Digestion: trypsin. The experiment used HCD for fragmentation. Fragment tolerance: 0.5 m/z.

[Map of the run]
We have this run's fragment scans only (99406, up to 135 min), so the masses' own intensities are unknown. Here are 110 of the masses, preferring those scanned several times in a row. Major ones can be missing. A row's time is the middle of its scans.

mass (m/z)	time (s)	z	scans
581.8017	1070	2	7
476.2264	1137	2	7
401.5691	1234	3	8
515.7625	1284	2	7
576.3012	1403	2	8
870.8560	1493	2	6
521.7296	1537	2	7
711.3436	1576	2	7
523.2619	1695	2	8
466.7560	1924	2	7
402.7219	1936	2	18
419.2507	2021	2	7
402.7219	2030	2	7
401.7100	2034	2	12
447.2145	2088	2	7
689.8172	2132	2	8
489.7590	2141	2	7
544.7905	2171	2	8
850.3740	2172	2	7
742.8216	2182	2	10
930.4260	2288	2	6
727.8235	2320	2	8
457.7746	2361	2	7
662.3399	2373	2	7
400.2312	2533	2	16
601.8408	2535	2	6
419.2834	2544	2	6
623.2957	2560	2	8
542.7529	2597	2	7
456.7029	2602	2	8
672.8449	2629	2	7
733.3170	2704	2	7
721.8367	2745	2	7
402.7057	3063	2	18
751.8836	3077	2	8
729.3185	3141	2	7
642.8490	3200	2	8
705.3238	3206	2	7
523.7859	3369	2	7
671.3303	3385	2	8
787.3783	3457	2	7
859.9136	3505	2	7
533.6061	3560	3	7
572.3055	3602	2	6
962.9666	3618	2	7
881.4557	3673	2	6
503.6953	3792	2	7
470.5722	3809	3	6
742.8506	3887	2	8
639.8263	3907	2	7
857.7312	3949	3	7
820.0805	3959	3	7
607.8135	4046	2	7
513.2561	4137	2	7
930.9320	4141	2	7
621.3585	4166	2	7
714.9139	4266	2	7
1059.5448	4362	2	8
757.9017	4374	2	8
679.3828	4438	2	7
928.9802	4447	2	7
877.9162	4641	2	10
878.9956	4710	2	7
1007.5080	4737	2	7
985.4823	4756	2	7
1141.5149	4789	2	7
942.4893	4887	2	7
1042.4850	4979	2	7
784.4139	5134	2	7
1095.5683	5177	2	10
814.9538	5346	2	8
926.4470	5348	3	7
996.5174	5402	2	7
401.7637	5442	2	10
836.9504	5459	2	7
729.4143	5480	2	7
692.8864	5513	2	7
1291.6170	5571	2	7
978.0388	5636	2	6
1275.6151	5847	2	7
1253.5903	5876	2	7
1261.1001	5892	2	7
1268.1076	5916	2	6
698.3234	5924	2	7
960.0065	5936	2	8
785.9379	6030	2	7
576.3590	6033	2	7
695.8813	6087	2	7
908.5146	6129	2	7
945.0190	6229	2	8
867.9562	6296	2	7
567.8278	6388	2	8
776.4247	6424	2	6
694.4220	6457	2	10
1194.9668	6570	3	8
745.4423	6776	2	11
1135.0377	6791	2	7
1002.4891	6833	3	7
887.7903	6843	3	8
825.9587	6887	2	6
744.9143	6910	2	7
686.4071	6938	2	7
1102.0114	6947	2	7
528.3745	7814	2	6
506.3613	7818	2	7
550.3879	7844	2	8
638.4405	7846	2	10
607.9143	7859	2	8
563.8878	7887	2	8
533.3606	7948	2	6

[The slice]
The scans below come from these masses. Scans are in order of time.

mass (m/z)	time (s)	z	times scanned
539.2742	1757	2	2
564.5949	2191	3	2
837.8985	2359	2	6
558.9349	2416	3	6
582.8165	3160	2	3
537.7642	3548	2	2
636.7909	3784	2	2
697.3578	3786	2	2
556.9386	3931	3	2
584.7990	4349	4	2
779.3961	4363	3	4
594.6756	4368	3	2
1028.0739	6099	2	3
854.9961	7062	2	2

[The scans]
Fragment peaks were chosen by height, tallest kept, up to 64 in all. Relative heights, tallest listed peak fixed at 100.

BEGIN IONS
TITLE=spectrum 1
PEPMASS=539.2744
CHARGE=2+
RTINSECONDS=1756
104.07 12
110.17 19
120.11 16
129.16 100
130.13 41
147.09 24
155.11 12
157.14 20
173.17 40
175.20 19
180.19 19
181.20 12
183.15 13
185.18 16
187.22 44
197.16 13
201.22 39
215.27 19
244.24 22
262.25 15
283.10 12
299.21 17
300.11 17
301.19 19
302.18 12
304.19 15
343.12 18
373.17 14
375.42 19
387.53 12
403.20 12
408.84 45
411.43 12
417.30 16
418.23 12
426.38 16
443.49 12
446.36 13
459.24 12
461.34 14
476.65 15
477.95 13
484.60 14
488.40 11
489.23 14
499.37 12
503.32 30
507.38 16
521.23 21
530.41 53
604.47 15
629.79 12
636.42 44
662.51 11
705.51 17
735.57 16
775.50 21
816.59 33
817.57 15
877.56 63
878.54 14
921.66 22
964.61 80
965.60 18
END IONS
Match: ISGDTTGALDK
Reliability: 0.99
Peak identities: 147.09 is y1; 262.25 is y2; 375.42 is y3; 446.36 is y4; 503.32 is y5; 604.47 is y6; 705.51 is y7; 877.56 is y9; 964.61 is y10; 201.22 is b2; 373.17 is b4; 816.59 is b9; 129.16 is y1-18; 244.24 is y2-18; 183.15 is b2-18; 173.17 is a2; 530.41 is precursor-18^2+; 817.57 is b9 M+1; 878.54 is y9 M+1; 965.60 is y10 M+1

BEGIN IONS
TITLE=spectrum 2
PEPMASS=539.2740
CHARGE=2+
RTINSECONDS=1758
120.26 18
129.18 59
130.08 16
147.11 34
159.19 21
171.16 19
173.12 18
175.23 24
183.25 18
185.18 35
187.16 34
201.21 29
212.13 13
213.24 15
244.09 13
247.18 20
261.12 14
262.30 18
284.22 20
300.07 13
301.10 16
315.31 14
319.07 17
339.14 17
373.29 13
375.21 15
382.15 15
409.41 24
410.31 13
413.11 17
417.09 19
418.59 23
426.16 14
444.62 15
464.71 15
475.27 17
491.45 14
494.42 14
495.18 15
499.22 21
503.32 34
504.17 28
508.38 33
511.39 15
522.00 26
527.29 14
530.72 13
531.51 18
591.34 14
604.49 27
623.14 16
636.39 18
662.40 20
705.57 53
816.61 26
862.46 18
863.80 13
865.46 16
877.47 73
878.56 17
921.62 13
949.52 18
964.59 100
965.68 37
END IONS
The same precursor as scan 1 and at about the same time. Shared peaks include that scan's y1, y2, y3, y5, y6, y7, y9 and y10.
Match: ISGDTTGALDK
Reliability: 0.99
Peak identities: 147.11 is y1; 262.30 is y2; 375.21 is y3; 503.32 is y5; 604.49 is y6; 705.57 is y7; 877.47 is y9; 964.59 is y10; 201.21 is b2; 373.29 is b4; 816.61 is b9; 129.18 is y1-18; 183.25 is b2-18; 173.12 is a2; 878.56 is y9 M+1; 965.68 is y10 M+1

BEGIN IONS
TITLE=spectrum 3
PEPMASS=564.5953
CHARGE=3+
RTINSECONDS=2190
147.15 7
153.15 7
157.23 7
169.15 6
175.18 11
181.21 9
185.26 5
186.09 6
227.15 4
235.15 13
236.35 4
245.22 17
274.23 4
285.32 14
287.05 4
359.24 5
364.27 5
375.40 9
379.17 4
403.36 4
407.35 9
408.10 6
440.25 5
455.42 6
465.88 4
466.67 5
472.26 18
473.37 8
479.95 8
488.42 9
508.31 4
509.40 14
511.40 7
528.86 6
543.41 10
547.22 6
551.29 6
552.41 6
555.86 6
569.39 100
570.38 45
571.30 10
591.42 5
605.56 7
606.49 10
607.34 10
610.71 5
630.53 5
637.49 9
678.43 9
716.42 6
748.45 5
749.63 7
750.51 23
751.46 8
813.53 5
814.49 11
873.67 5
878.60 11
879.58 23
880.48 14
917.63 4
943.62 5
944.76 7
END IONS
Match: SGEPHELQ(deam)PM(ox)PPAER
Reliability: 0.95
Peak identities: 175.18 is y1; 375.40 is y3; 569.39 is y5; 285.32 is y5^2+; 716.42 is y6; 813.53 is y7; 407.35 is y7^2+; 274.23 is b3; 508.31 is b5; 637.49 is b6; 750.51 is b7; 879.58 is b8; 157.23 is y1-18; 455.42 is y4-17; 552.41 is y5-17; 479.95 is b9-18^2+; 570.38 is y5 M+1; 751.46 is b7 M+1; 880.48 is b8 M+1

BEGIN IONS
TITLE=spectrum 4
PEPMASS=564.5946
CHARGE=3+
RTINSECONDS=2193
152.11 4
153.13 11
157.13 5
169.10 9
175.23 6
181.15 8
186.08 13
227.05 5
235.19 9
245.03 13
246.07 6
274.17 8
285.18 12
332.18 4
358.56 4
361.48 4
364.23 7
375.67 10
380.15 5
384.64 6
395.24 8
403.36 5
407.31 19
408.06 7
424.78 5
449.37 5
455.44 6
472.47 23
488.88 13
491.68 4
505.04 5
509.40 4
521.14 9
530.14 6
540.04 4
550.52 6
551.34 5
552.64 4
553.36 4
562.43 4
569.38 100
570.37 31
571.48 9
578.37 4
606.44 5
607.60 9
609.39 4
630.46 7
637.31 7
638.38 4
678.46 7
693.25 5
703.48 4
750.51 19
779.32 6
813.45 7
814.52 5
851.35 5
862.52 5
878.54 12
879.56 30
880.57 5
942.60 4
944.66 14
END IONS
Same precursor as scan 3 and at about the same time. Shared peaks include scan 3's b6, b7, b8, y1, y5, y5^2+, y7 and y7^2+.
Match: SGEPHELQ(deam)PM(ox)PPAER
Reliability: 0.98
Peak identities: 175.23 is y1; 472.47 is y4; 569.38 is y5; 285.18 is y5^2+; 813.45 is y7; 407.31 is y7^2+; 942.60 is y8; 274.17 is b3; 637.31 is b6; 750.51 is b7; 879.56 is b8; 488.88 is b9^2+; 562.43 is b10^2+; 375.67 is b7^2+ or y3; 570.37 is y5 M+1; 814.52 is y7 M+1; 880.57 is b8 M+1

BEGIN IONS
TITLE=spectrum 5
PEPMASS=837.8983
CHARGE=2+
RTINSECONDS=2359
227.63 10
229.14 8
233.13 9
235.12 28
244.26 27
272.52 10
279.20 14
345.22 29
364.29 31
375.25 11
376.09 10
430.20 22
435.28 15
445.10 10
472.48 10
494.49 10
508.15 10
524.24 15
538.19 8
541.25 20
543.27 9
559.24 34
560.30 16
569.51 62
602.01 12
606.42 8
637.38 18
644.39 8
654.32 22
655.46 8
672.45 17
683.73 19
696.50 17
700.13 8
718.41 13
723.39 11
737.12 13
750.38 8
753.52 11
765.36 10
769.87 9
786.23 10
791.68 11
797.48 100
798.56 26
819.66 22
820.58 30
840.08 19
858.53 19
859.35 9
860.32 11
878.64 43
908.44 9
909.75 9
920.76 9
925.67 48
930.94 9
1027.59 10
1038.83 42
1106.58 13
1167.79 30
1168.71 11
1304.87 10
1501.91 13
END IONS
Against scan 4, the neutral mass is about 16.98 Da lighter. Recurring here: that scan's b6, b7, y4 and y5. Moved by the same mass: scan 4's y8 to 925.67.
Match: SGEPHELQPMPPAER
Reliability: 0.99
Peak identities: 375.25 is y3; 472.48 is y4; 569.51 is y5; 797.48 is y7; 925.67 is y8; 1038.83 is y9; 1167.79 is y10; 1304.87 is y11; 508.15 is b5; 637.38 is b6; 750.38 is b7; 878.64 is b8; 1106.58 is b10; 798.56 is y7 M+1; 1168.71 is y10 M+1

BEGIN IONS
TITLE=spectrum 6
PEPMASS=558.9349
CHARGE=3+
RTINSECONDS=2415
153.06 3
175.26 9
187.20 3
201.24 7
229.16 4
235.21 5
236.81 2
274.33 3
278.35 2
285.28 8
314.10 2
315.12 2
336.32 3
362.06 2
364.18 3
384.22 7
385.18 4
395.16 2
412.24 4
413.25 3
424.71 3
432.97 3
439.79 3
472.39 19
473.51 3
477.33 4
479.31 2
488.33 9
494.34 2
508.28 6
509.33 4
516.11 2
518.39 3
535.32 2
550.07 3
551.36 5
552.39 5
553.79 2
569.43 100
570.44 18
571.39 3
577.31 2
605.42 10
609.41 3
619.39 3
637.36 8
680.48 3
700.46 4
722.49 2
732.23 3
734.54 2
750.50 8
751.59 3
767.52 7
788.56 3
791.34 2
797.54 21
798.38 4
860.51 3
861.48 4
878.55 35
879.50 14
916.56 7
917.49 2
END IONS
Same neutral mass as scan 5, at another charge. Shared peaks include that scan's b5, b6, b7, b8, y4, y5 and y7.
Match: SGEPHELQPMPPAER
Reliability: 0.99
Peak identities: 175.26 is y1; 472.39 is y4; 569.43 is y5; 285.28 is y5^2+; 700.46 is y6; 797.54 is y7; 274.33 is b3; 508.28 is b5; 637.36 is b6; 750.50 is b7; 878.55 is b8; 439.79 is b8^2+; 488.33 is b9^2+; 619.39 is b6-18; 860.51 is b8-18; 473.51 is y4 M+1; 570.44 is y5 M+1; 751.59 is b7 M+1; 798.38 is y7 M+1; 879.50 is b8 M+1

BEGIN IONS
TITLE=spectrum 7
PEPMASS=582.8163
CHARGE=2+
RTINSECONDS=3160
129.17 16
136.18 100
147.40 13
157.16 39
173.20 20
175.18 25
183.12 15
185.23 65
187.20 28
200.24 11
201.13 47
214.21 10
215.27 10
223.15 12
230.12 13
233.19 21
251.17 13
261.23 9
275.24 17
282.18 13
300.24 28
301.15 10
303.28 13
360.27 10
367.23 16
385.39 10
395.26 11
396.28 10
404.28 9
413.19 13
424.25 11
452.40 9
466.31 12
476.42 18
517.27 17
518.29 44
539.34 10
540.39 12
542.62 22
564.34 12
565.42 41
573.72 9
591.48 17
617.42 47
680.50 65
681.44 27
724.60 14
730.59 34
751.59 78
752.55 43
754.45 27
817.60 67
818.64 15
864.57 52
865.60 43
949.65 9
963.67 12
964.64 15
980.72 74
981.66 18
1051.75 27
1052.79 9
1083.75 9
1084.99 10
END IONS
Match: LAYSLVNEGAK
Reliability: 0.99
Peak identities: 147.40 is y1; 275.24 is y3; 404.28 is y4; 518.29 is y5; 617.42 is y6; 730.59 is y7; 817.60 is y8; 980.72 is y9; 1051.75 is y10; 185.23 is b2; 200.24 is y2-18; 157.16 is a2; 136.18 is Imm-Y; 818.64 is y8 M+1; 981.66 is y9 M+1; 1052.79 is y10 M+1

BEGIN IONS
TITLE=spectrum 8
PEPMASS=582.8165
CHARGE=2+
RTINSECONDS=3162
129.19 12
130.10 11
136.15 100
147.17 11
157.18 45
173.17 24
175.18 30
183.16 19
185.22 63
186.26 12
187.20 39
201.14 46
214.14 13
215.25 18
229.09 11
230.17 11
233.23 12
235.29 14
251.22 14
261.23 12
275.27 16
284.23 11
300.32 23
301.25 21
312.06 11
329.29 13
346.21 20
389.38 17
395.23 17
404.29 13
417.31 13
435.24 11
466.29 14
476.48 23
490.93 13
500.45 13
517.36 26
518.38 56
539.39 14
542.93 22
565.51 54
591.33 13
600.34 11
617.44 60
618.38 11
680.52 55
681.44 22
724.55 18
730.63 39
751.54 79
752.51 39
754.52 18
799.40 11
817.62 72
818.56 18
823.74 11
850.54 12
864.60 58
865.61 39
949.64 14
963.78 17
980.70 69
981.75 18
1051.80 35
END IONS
The same precursor as scan 7 and at about the same time. Recurring here: scan 7's y3, y4, y5, y6, y7, y8, y9 and y10.
Match: LAYSLVNEGAK
Reliability: 0.99
Peak identities: 147.17 is y1; 275.27 is y3; 404.29 is y4; 518.38 is y5; 617.44 is y6; 730.63 is y7; 817.62 is y8; 980.70 is y9; 490.93 is y9^2+; 1051.80 is y10; 185.22 is b2; 435.24 is b4; 500.45 is y5-18; 417.31 is b4-18; 157.18 is a2; 136.15 is Imm-Y; 618.38 is y6 M+1; 818.56 is y8 M+1; 981.75 is y9 M+1

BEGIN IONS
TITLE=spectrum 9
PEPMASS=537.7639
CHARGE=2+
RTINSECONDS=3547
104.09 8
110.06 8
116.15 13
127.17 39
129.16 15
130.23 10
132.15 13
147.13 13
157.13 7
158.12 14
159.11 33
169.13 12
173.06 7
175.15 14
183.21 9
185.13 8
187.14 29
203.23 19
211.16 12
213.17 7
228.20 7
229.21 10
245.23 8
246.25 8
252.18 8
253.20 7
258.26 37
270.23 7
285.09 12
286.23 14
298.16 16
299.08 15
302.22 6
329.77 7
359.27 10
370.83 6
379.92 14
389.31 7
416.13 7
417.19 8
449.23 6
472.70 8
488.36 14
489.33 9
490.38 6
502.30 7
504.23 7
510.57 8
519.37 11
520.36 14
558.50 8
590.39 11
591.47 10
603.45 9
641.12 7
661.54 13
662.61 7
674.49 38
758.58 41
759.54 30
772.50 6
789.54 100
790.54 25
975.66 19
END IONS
Match: VWDADELAR
Reliability: 0.99
Peak identities: 175.15 is y1; 359.27 is y3; 488.36 is y4; 603.45 is y5; 302.22 is y5^2+; 674.49 is y6; 789.54 is y7; 975.66 is y8; 286.23 is b2; 157.13 is y1-18; 158.12 is y1-17; 228.20 is y2-18; 229.21 is y2-17; 772.50 is y7-17; 258.26 is a2; 159.11 is Imm-W; 790.54 is y7 M+1

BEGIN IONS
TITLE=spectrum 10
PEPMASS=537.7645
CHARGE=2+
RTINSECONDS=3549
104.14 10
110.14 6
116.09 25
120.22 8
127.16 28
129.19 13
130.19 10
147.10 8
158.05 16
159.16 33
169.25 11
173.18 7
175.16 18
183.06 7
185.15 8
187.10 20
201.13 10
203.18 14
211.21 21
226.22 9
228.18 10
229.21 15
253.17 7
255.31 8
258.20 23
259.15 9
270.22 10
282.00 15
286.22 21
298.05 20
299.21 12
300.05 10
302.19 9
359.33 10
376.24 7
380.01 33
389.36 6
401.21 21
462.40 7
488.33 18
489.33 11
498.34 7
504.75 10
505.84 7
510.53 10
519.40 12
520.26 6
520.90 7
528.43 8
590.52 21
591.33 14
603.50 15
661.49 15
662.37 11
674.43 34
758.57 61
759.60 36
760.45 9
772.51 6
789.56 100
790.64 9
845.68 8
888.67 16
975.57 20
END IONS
The same precursor as scan 9 and at about the same time. The peaks in common include scan 9's y1, y3, y4, y5, y5^2+, y6, y7 and y8.
Match: VWDADELAR
Reliability: 0.99
Peak identities: 175.16 is y1; 359.33 is y3; 488.33 is y4; 603.50 is y5; 302.19 is y5^2+; 674.43 is y6; 789.56 is y7; 975.57 is y8; 286.22 is b2; 401.21 is b3; 228.18 is y2-18; 229.21 is y2-17; 772.51 is y7-17; 258.20 is a2; 159.16 is Imm-W; 790.64 is y7 M+1

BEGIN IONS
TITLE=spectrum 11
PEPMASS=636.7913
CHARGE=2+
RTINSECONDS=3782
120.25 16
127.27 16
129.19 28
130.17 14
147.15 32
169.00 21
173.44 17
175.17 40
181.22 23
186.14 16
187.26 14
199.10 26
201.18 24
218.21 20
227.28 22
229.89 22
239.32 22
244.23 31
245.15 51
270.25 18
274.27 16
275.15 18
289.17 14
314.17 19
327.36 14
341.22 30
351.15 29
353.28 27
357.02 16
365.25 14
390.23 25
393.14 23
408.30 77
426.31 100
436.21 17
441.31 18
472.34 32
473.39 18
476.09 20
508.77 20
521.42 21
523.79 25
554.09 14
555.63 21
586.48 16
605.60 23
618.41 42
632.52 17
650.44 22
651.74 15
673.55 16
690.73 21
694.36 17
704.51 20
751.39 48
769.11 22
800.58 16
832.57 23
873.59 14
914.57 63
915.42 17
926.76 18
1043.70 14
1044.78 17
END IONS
Match: GGDEYTELGGFK
Reliability: 0.99
Peak identities: 147.15 is y1; 351.15 is y3; 408.30 is y4; 521.42 is y5; 650.44 is y6; 751.39 is y7; 914.57 is y8; 1043.70 is y9; 129.19 is y1-18; 390.23 is y4-18; 341.22 is b4-18; 120.25 is Imm-F; 915.42 is y8 M+1

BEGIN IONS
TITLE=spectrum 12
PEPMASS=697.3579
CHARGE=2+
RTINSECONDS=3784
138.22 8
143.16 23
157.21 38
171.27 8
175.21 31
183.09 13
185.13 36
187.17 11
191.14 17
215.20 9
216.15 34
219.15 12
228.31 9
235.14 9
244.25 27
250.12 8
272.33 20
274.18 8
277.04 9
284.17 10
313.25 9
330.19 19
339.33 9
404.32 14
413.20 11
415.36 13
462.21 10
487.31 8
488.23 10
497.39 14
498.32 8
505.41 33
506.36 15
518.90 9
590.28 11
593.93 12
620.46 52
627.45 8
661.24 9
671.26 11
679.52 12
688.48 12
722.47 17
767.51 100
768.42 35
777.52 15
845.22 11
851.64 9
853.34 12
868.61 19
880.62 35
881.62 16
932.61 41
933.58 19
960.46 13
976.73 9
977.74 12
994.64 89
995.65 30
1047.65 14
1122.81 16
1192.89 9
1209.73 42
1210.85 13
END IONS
Match: ALSQNLFDTTQR
Reliability: 0.99
Peak identities: 175.21 is y1; 404.32 is y3; 505.41 is y4; 620.46 is y5; 767.51 is y6; 880.62 is y7; 994.64 is y8; 1122.81 is y9; 1209.73 is y10; 185.13 is b2; 272.33 is b3; 627.45 is b6; 497.39 is b5-17; 244.25 is a3; 157.21 is a2 or y1-18; 688.48 is precursor-18^2+; 506.36 is y4 M+1; 768.42 is y6 M+1; 881.62 is y7 M+1; 995.65 is y8 M+1; 1210.85 is y10 M+1

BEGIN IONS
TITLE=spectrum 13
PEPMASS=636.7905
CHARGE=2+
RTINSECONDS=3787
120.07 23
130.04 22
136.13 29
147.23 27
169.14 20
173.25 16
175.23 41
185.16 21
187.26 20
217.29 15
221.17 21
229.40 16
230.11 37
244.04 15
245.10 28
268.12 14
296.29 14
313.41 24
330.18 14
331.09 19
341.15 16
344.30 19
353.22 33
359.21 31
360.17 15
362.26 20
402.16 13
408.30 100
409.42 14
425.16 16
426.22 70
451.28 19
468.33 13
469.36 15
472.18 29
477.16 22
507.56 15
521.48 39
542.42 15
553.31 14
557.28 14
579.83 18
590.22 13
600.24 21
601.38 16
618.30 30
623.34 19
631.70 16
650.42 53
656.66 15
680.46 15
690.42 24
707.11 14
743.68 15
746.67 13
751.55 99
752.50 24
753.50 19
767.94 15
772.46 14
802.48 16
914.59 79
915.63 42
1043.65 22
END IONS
Same precursor as scan 11 and at about the same time. Shared peaks include that scan's y1, y4, y5, y6, y7, y8 and y9.
Match: GGDEYTELGGFK
Reliability: 0.99
Peak identities: 147.23 is y1; 408.30 is y4; 521.48 is y5; 650.42 is y6; 751.55 is y7; 914.59 is y8; 1043.65 is y9; 579.83 is y10^2+; 230.11 is b3; 359.21 is b4; 623.34 is b6; 341.15 is b4-18; 120.07 is Imm-F; 136.13 is Imm-Y; 409.42 is y4 M+1; 752.50 is y7 M+1; 915.63 is y8 M+1

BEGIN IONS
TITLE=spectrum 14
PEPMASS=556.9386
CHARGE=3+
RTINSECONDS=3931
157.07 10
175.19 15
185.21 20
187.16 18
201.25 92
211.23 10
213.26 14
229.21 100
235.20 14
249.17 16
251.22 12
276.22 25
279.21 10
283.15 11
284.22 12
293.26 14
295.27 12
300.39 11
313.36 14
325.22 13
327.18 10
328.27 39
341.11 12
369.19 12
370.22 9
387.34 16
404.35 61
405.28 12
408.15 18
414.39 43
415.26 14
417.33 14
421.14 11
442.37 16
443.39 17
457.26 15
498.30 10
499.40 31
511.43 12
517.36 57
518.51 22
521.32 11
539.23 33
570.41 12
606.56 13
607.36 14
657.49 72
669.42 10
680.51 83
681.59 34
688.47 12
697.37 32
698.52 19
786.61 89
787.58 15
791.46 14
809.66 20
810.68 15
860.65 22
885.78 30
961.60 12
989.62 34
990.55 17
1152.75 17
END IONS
Match: YLHPDAYEYLQTR
Reliability: 0.99
Peak identities: 175.19 is y1; 276.22 is y2; 404.35 is y3; 517.36 is y4; 680.51 is y5; 809.66 is y6; 414.39 is b3; 511.43 is b4; 860.65 is b7; 989.62 is b8; 1152.75 is b9; 387.34 is y3-17; 415.26 is b3 M+1; 518.51 is y4 M+1; 681.59 is y5 M+1; 990.55 is b8 M+1

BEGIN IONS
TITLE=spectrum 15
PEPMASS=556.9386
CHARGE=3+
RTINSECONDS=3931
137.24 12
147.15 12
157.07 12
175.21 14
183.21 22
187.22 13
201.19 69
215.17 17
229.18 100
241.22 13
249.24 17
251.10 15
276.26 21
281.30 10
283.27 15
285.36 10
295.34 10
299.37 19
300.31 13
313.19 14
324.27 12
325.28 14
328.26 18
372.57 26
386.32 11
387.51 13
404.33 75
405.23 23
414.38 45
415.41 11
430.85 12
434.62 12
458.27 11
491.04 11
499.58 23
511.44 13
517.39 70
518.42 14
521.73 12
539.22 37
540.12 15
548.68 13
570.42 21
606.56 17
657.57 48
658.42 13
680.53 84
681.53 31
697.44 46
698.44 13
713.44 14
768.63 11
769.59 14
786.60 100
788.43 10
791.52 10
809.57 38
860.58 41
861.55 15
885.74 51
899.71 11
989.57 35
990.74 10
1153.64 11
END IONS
Same precursor as scan 14 and at about the same time. The peaks in common include scan 14's b7, b8, y1, y2, y3, y4, y5 and y6.
Match: YLHPDAYEYLQTR
Reliability: 0.99
Peak identities: 175.21 is y1; 276.26 is y2; 404.33 is y3; 517.39 is y4; 680.53 is y5; 809.57 is y6; 414.38 is b3; 511.44 is b4; 860.58 is b7; 430.85 is b7^2+; 989.57 is b8; 791.52 is y6-18; 249.24 is a2; 386.32 is a3 or y3-18; 697.44 is b6 or b11^2+; 415.41 is b3 M+1; 518.42 is y4 M+1; 681.53 is y5 M+1; 861.55 is b7 M+1; 990.74 is b8 M+1

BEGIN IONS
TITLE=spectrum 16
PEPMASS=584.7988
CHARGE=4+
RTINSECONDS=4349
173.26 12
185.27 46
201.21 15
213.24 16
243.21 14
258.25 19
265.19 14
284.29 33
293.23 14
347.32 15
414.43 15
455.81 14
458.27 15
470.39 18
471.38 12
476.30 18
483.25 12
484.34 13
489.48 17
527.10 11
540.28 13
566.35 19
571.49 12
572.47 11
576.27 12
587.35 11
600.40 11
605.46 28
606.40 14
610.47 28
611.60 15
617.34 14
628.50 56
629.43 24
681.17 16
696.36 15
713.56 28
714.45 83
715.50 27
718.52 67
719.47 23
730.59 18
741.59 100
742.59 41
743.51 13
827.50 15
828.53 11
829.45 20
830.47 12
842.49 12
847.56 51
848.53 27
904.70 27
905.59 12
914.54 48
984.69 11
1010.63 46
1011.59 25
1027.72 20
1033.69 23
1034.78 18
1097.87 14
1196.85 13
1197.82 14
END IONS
Match: VLEDRDNPTVGLLSIGEEDHK
Reliability: 0.99
Peak identities: 284.29 is y2; 714.45 is y6; 827.50 is y7; 414.43 is y7^2+; 914.54 is y8; 1027.72 is y9; 1197.82 is y11; 213.24 is b2; 842.49 is b7; 470.39 is b8^2+; 1196.85 is b11; 696.36 is y6-18; 1010.63 is y9-17; 185.27 is a2; 715.50 is y6 M+1; 1011.59 is y9-17 M+1

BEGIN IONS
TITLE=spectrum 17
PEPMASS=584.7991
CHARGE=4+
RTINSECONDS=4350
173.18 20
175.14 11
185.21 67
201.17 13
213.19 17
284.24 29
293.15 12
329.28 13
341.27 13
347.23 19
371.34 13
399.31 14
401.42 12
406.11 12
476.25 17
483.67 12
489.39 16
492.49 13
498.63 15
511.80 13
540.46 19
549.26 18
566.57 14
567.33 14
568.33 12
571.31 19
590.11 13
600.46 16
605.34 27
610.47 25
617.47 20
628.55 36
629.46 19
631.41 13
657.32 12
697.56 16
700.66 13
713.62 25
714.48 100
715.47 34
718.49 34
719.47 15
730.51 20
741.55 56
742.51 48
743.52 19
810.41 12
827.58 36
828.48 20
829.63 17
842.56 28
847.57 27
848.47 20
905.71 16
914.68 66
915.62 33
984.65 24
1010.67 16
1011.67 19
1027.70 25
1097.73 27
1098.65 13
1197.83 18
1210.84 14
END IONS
Same precursor as scan 16 and at about the same time. The peaks in common include that scan's b7, y2, y6, y7, y8, y9 and y11.
Match: VLEDRDNPTVGLLSIGEEDHK
Reliability: 0.99
Peak identities: 284.24 is y2; 399.31 is y3; 657.32 is y5; 329.28 is y5^2+; 714.48 is y6; 827.58 is y7; 914.68 is y8; 1027.70 is y9; 1197.83 is y11; 842.56 is b7; 1010.67 is y9-17; 590.11 is b11-18^2+; 185.21 is a2; 715.47 is y6 M+1; 828.48 is y7 M+1; 915.62 is y8 M+1

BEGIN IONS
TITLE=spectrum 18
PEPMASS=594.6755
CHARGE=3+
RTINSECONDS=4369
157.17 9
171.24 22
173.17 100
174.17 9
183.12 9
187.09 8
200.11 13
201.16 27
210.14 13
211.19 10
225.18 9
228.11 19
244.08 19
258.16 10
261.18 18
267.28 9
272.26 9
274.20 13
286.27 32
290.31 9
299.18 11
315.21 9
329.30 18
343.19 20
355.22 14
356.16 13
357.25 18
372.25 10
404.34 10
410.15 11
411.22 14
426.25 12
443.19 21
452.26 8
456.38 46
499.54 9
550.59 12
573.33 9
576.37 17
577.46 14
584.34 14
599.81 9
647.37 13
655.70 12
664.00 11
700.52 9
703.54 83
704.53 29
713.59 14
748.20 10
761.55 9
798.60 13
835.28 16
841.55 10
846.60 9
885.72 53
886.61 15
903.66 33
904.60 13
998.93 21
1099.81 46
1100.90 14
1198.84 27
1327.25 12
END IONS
Match: LGDAVQVTISDVKPLAR
Reliability: 0.99
Peak identities: 798.60 is y7; 885.72 is y8; 1099.81 is y10; 713.59 is y13^2+; 835.28 is y16^2+; 171.24 is b2; 286.27 is b3; 357.25 is b4; 584.34 is b6; 703.54 is b14-18^2+; 329.30 is a4; 456.38 is y4 or b5; 550.59 is y10^2+ or b11^2+; 599.81 is b12^2+ or y11^2+; 664.00 is b13^2+ or y12^2+; 1198.84 is y11 or b12; 886.61 is y8 M+1; 1100.90 is y10 M+1

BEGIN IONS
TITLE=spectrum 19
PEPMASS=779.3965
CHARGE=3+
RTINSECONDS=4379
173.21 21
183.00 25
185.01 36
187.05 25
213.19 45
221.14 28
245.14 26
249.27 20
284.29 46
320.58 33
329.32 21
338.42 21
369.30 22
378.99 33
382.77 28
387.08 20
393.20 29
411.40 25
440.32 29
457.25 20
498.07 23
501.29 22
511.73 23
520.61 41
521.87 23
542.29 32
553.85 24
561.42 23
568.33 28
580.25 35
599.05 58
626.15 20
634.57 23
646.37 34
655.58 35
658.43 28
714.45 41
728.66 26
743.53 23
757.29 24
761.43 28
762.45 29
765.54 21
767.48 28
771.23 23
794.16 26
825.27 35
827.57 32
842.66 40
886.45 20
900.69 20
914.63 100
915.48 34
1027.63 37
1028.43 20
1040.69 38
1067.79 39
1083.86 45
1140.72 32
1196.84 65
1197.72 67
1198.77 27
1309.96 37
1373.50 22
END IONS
Same neutral mass as scan 17, in a different charge state and at about the same time. Recurring here: scan 17's b7, y2, y5^2+, y6, y7, y8, y9 and y11.
Match: VLEDRDNPTVGLLSIGEEDHK
Reliability: 0.99
Peak identities: 284.29 is y2; 329.32 is y5^2+; 714.45 is y6; 827.57 is y7; 914.63 is y8; 1027.63 is y9; 1140.72 is y10; 1197.72 is y11; 213.19 is b2; 457.25 is b4; 842.66 is b7; 1040.69 is b9; 1196.84 is b11; 599.05 is b11^2+; 1309.96 is b12; 655.58 is b12^2+; 561.42 is b10-18^2+; 915.48 is y8 M+1; 1028.43 is y9 M+1; 1198.77 is y11 M+1

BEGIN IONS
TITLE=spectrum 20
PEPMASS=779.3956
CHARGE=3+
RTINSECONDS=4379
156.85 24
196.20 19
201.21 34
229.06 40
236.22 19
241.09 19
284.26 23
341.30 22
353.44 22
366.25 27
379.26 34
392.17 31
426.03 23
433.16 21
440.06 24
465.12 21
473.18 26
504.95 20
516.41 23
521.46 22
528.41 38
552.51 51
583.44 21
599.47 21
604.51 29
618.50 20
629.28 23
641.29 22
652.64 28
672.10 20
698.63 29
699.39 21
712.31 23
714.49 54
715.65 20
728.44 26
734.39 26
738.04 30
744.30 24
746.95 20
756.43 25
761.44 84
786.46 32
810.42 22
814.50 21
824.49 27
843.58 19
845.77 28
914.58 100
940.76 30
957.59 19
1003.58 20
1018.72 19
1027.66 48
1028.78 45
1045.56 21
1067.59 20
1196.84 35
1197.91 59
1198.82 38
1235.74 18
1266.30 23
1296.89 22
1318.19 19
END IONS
Same neutral mass as scan 16, in a different charge state. Shared peaks include that scan's b11, y2, y6, y8, y9 and y11.
Match: VLEDRDNPTVGLLSIGEEDHK
Reliability: 0.98
Peak identities: 284.26 is y2; 528.41 is y4; 714.49 is y6; 914.58 is y8; 1027.66 is y9; 1197.91 is y11; 1296.89 is y12; 433.16 is y12^3+; 940.76 is y17^2+; 728.44 is b6; 1196.84 is b11; 712.31 is b13^2+; 824.49 is b7-18; 715.65 is y6 M+1; 1198.82 is y11 M+1

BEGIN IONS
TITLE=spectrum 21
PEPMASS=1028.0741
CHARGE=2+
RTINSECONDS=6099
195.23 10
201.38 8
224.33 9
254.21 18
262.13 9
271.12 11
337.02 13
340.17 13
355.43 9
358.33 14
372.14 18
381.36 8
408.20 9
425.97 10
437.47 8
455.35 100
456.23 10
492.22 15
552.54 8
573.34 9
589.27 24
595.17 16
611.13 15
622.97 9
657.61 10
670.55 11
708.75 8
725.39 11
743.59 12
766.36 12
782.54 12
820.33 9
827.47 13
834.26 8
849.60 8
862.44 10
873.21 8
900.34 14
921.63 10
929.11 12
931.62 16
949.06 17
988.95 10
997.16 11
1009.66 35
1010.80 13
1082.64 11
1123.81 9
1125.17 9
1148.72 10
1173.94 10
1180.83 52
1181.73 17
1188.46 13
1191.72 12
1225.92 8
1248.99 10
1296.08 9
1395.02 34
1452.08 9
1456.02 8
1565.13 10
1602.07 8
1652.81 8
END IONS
Match: LSTTSGITIGIDDIVLPPNK as its M+1 isotope
Reliability: 0.85
Peak identities: 358.33 is y3; 455.35 is y4; 1123.81 is y10; 1180.83 is y11; 1395.02 is y13; 1565.13 is y15; 201.38 is b2; 931.62 is b10; 437.47 is y4-18; 743.59 is b8-18; 456.23 is y4 M+1; 1181.73 is y11 M+1

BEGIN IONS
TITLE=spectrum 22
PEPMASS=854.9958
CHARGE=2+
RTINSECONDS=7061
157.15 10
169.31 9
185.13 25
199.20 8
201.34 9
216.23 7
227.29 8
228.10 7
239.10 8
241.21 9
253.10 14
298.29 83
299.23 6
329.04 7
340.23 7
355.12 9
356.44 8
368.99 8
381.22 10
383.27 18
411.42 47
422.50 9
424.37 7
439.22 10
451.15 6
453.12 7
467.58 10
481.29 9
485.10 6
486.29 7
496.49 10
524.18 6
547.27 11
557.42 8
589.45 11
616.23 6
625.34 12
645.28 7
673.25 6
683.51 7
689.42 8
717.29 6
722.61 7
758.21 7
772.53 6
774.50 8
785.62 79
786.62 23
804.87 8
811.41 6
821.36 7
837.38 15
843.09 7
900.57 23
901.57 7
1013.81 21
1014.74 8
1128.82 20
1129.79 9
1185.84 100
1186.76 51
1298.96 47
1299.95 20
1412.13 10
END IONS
Match: IALLLGDLDPALELSR
Reliability: 0.99
Peak identities: 785.62 is y7; 900.57 is y8; 451.15 is y8^2+; 1013.81 is y9; 1128.82 is y10; 1185.84 is y11; 1298.96 is y12; 1412.13 is y13; 185.13 is b2; 298.29 is b3; 411.42 is b4; 496.49 is a5; 157.15 is a2 or y1-18; 786.62 is y7 M+1; 901.57 is y8 M+1; 1014.74 is y9 M+1; 1129.79 is y10 M+1; 1186.76 is y11 M+1; 1299.95 is y12 M+1

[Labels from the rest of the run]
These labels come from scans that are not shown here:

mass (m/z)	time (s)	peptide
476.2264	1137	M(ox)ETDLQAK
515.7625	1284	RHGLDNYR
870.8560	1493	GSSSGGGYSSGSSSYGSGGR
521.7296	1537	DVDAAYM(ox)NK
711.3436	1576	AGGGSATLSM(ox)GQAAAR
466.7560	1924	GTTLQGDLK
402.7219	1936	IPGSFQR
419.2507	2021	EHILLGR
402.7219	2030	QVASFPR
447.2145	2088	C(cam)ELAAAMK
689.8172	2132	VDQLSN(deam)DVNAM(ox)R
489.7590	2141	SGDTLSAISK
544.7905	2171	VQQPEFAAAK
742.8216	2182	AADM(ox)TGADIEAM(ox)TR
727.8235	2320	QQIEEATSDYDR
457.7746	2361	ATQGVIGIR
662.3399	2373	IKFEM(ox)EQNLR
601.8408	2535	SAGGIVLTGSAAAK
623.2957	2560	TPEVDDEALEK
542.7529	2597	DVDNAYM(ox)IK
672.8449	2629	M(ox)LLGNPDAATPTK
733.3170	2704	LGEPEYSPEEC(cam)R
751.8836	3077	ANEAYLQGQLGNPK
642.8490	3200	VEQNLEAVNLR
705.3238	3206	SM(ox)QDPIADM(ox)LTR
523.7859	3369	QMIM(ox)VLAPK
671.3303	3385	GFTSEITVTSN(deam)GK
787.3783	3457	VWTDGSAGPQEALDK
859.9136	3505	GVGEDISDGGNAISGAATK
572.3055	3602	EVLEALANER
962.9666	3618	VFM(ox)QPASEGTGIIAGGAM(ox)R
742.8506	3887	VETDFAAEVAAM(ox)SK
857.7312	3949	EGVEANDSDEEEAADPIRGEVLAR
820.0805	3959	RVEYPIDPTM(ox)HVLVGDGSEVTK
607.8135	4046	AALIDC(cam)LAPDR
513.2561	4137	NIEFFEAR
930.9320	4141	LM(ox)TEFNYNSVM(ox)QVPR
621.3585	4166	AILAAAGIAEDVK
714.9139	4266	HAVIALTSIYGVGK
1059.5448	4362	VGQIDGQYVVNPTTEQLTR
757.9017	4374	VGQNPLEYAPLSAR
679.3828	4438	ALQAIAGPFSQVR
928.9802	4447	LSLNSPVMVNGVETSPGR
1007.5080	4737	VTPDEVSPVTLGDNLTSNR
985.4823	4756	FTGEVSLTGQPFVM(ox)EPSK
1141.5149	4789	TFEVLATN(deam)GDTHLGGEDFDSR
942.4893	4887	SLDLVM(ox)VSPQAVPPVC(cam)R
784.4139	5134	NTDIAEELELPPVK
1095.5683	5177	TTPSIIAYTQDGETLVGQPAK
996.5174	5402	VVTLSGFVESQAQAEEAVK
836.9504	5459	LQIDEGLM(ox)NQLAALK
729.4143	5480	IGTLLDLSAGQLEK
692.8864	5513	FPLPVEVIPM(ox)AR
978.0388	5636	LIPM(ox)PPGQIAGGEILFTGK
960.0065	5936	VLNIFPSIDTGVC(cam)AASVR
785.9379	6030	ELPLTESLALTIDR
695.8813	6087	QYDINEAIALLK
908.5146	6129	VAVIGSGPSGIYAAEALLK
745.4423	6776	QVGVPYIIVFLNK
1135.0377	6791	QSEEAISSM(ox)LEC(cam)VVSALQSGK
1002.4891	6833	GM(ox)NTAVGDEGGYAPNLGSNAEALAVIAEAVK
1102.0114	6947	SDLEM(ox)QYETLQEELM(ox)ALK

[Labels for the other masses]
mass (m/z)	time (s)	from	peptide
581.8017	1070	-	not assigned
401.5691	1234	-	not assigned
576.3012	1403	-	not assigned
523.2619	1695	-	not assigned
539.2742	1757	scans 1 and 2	ISGDTTGALDK
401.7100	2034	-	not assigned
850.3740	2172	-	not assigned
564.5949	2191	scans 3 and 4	SGEPHELQ(deam)PM(ox)PPAER
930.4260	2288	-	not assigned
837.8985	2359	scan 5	SGEPHELQPMPPAER
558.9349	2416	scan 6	SGEPHELQPMPPAER
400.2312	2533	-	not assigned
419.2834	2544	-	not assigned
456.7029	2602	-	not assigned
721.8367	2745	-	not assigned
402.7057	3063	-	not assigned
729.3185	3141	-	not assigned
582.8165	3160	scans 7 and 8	LAYSLVNEGAK
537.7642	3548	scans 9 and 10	VWDADELAR
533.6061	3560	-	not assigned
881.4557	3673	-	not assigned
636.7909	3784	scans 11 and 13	GGDEYTELGGFK
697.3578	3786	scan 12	ALSQNLFDTTQR
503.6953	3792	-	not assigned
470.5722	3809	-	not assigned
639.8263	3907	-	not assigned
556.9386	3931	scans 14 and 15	YLHPDAYEYLQTR
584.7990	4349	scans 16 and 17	VLEDRDNPTVGLLSIGEEDHK
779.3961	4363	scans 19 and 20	VLEDRDNPTVGLLSIGEEDHK
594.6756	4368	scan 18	LGDAVQVTISDVKPLAR
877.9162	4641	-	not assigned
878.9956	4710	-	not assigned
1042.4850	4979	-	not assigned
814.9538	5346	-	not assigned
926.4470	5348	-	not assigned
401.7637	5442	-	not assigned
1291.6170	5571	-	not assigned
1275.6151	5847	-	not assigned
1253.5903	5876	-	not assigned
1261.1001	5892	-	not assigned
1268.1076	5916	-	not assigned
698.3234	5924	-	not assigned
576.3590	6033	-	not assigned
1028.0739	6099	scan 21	LSTTSGITIGIDDIVLPPNK as its M+1 isotope
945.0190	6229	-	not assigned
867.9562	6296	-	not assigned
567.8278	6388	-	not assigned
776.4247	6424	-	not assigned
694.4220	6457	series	likely an ethoxylated polymer, in a series with steps of C2H4O
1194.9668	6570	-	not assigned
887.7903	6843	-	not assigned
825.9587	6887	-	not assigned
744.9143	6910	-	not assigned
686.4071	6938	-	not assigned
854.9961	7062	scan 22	IALLLGDLDPALELSR
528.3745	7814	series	likely an ethoxylated polymer, in a series with steps of C2H4O
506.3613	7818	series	likely an ethoxylated polymer, in a series with steps of C2H4O
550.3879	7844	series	likely an ethoxylated polymer, in a series with steps of C2H4O
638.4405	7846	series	likely an ethoxylated polymer, in a series with steps of C2H4O
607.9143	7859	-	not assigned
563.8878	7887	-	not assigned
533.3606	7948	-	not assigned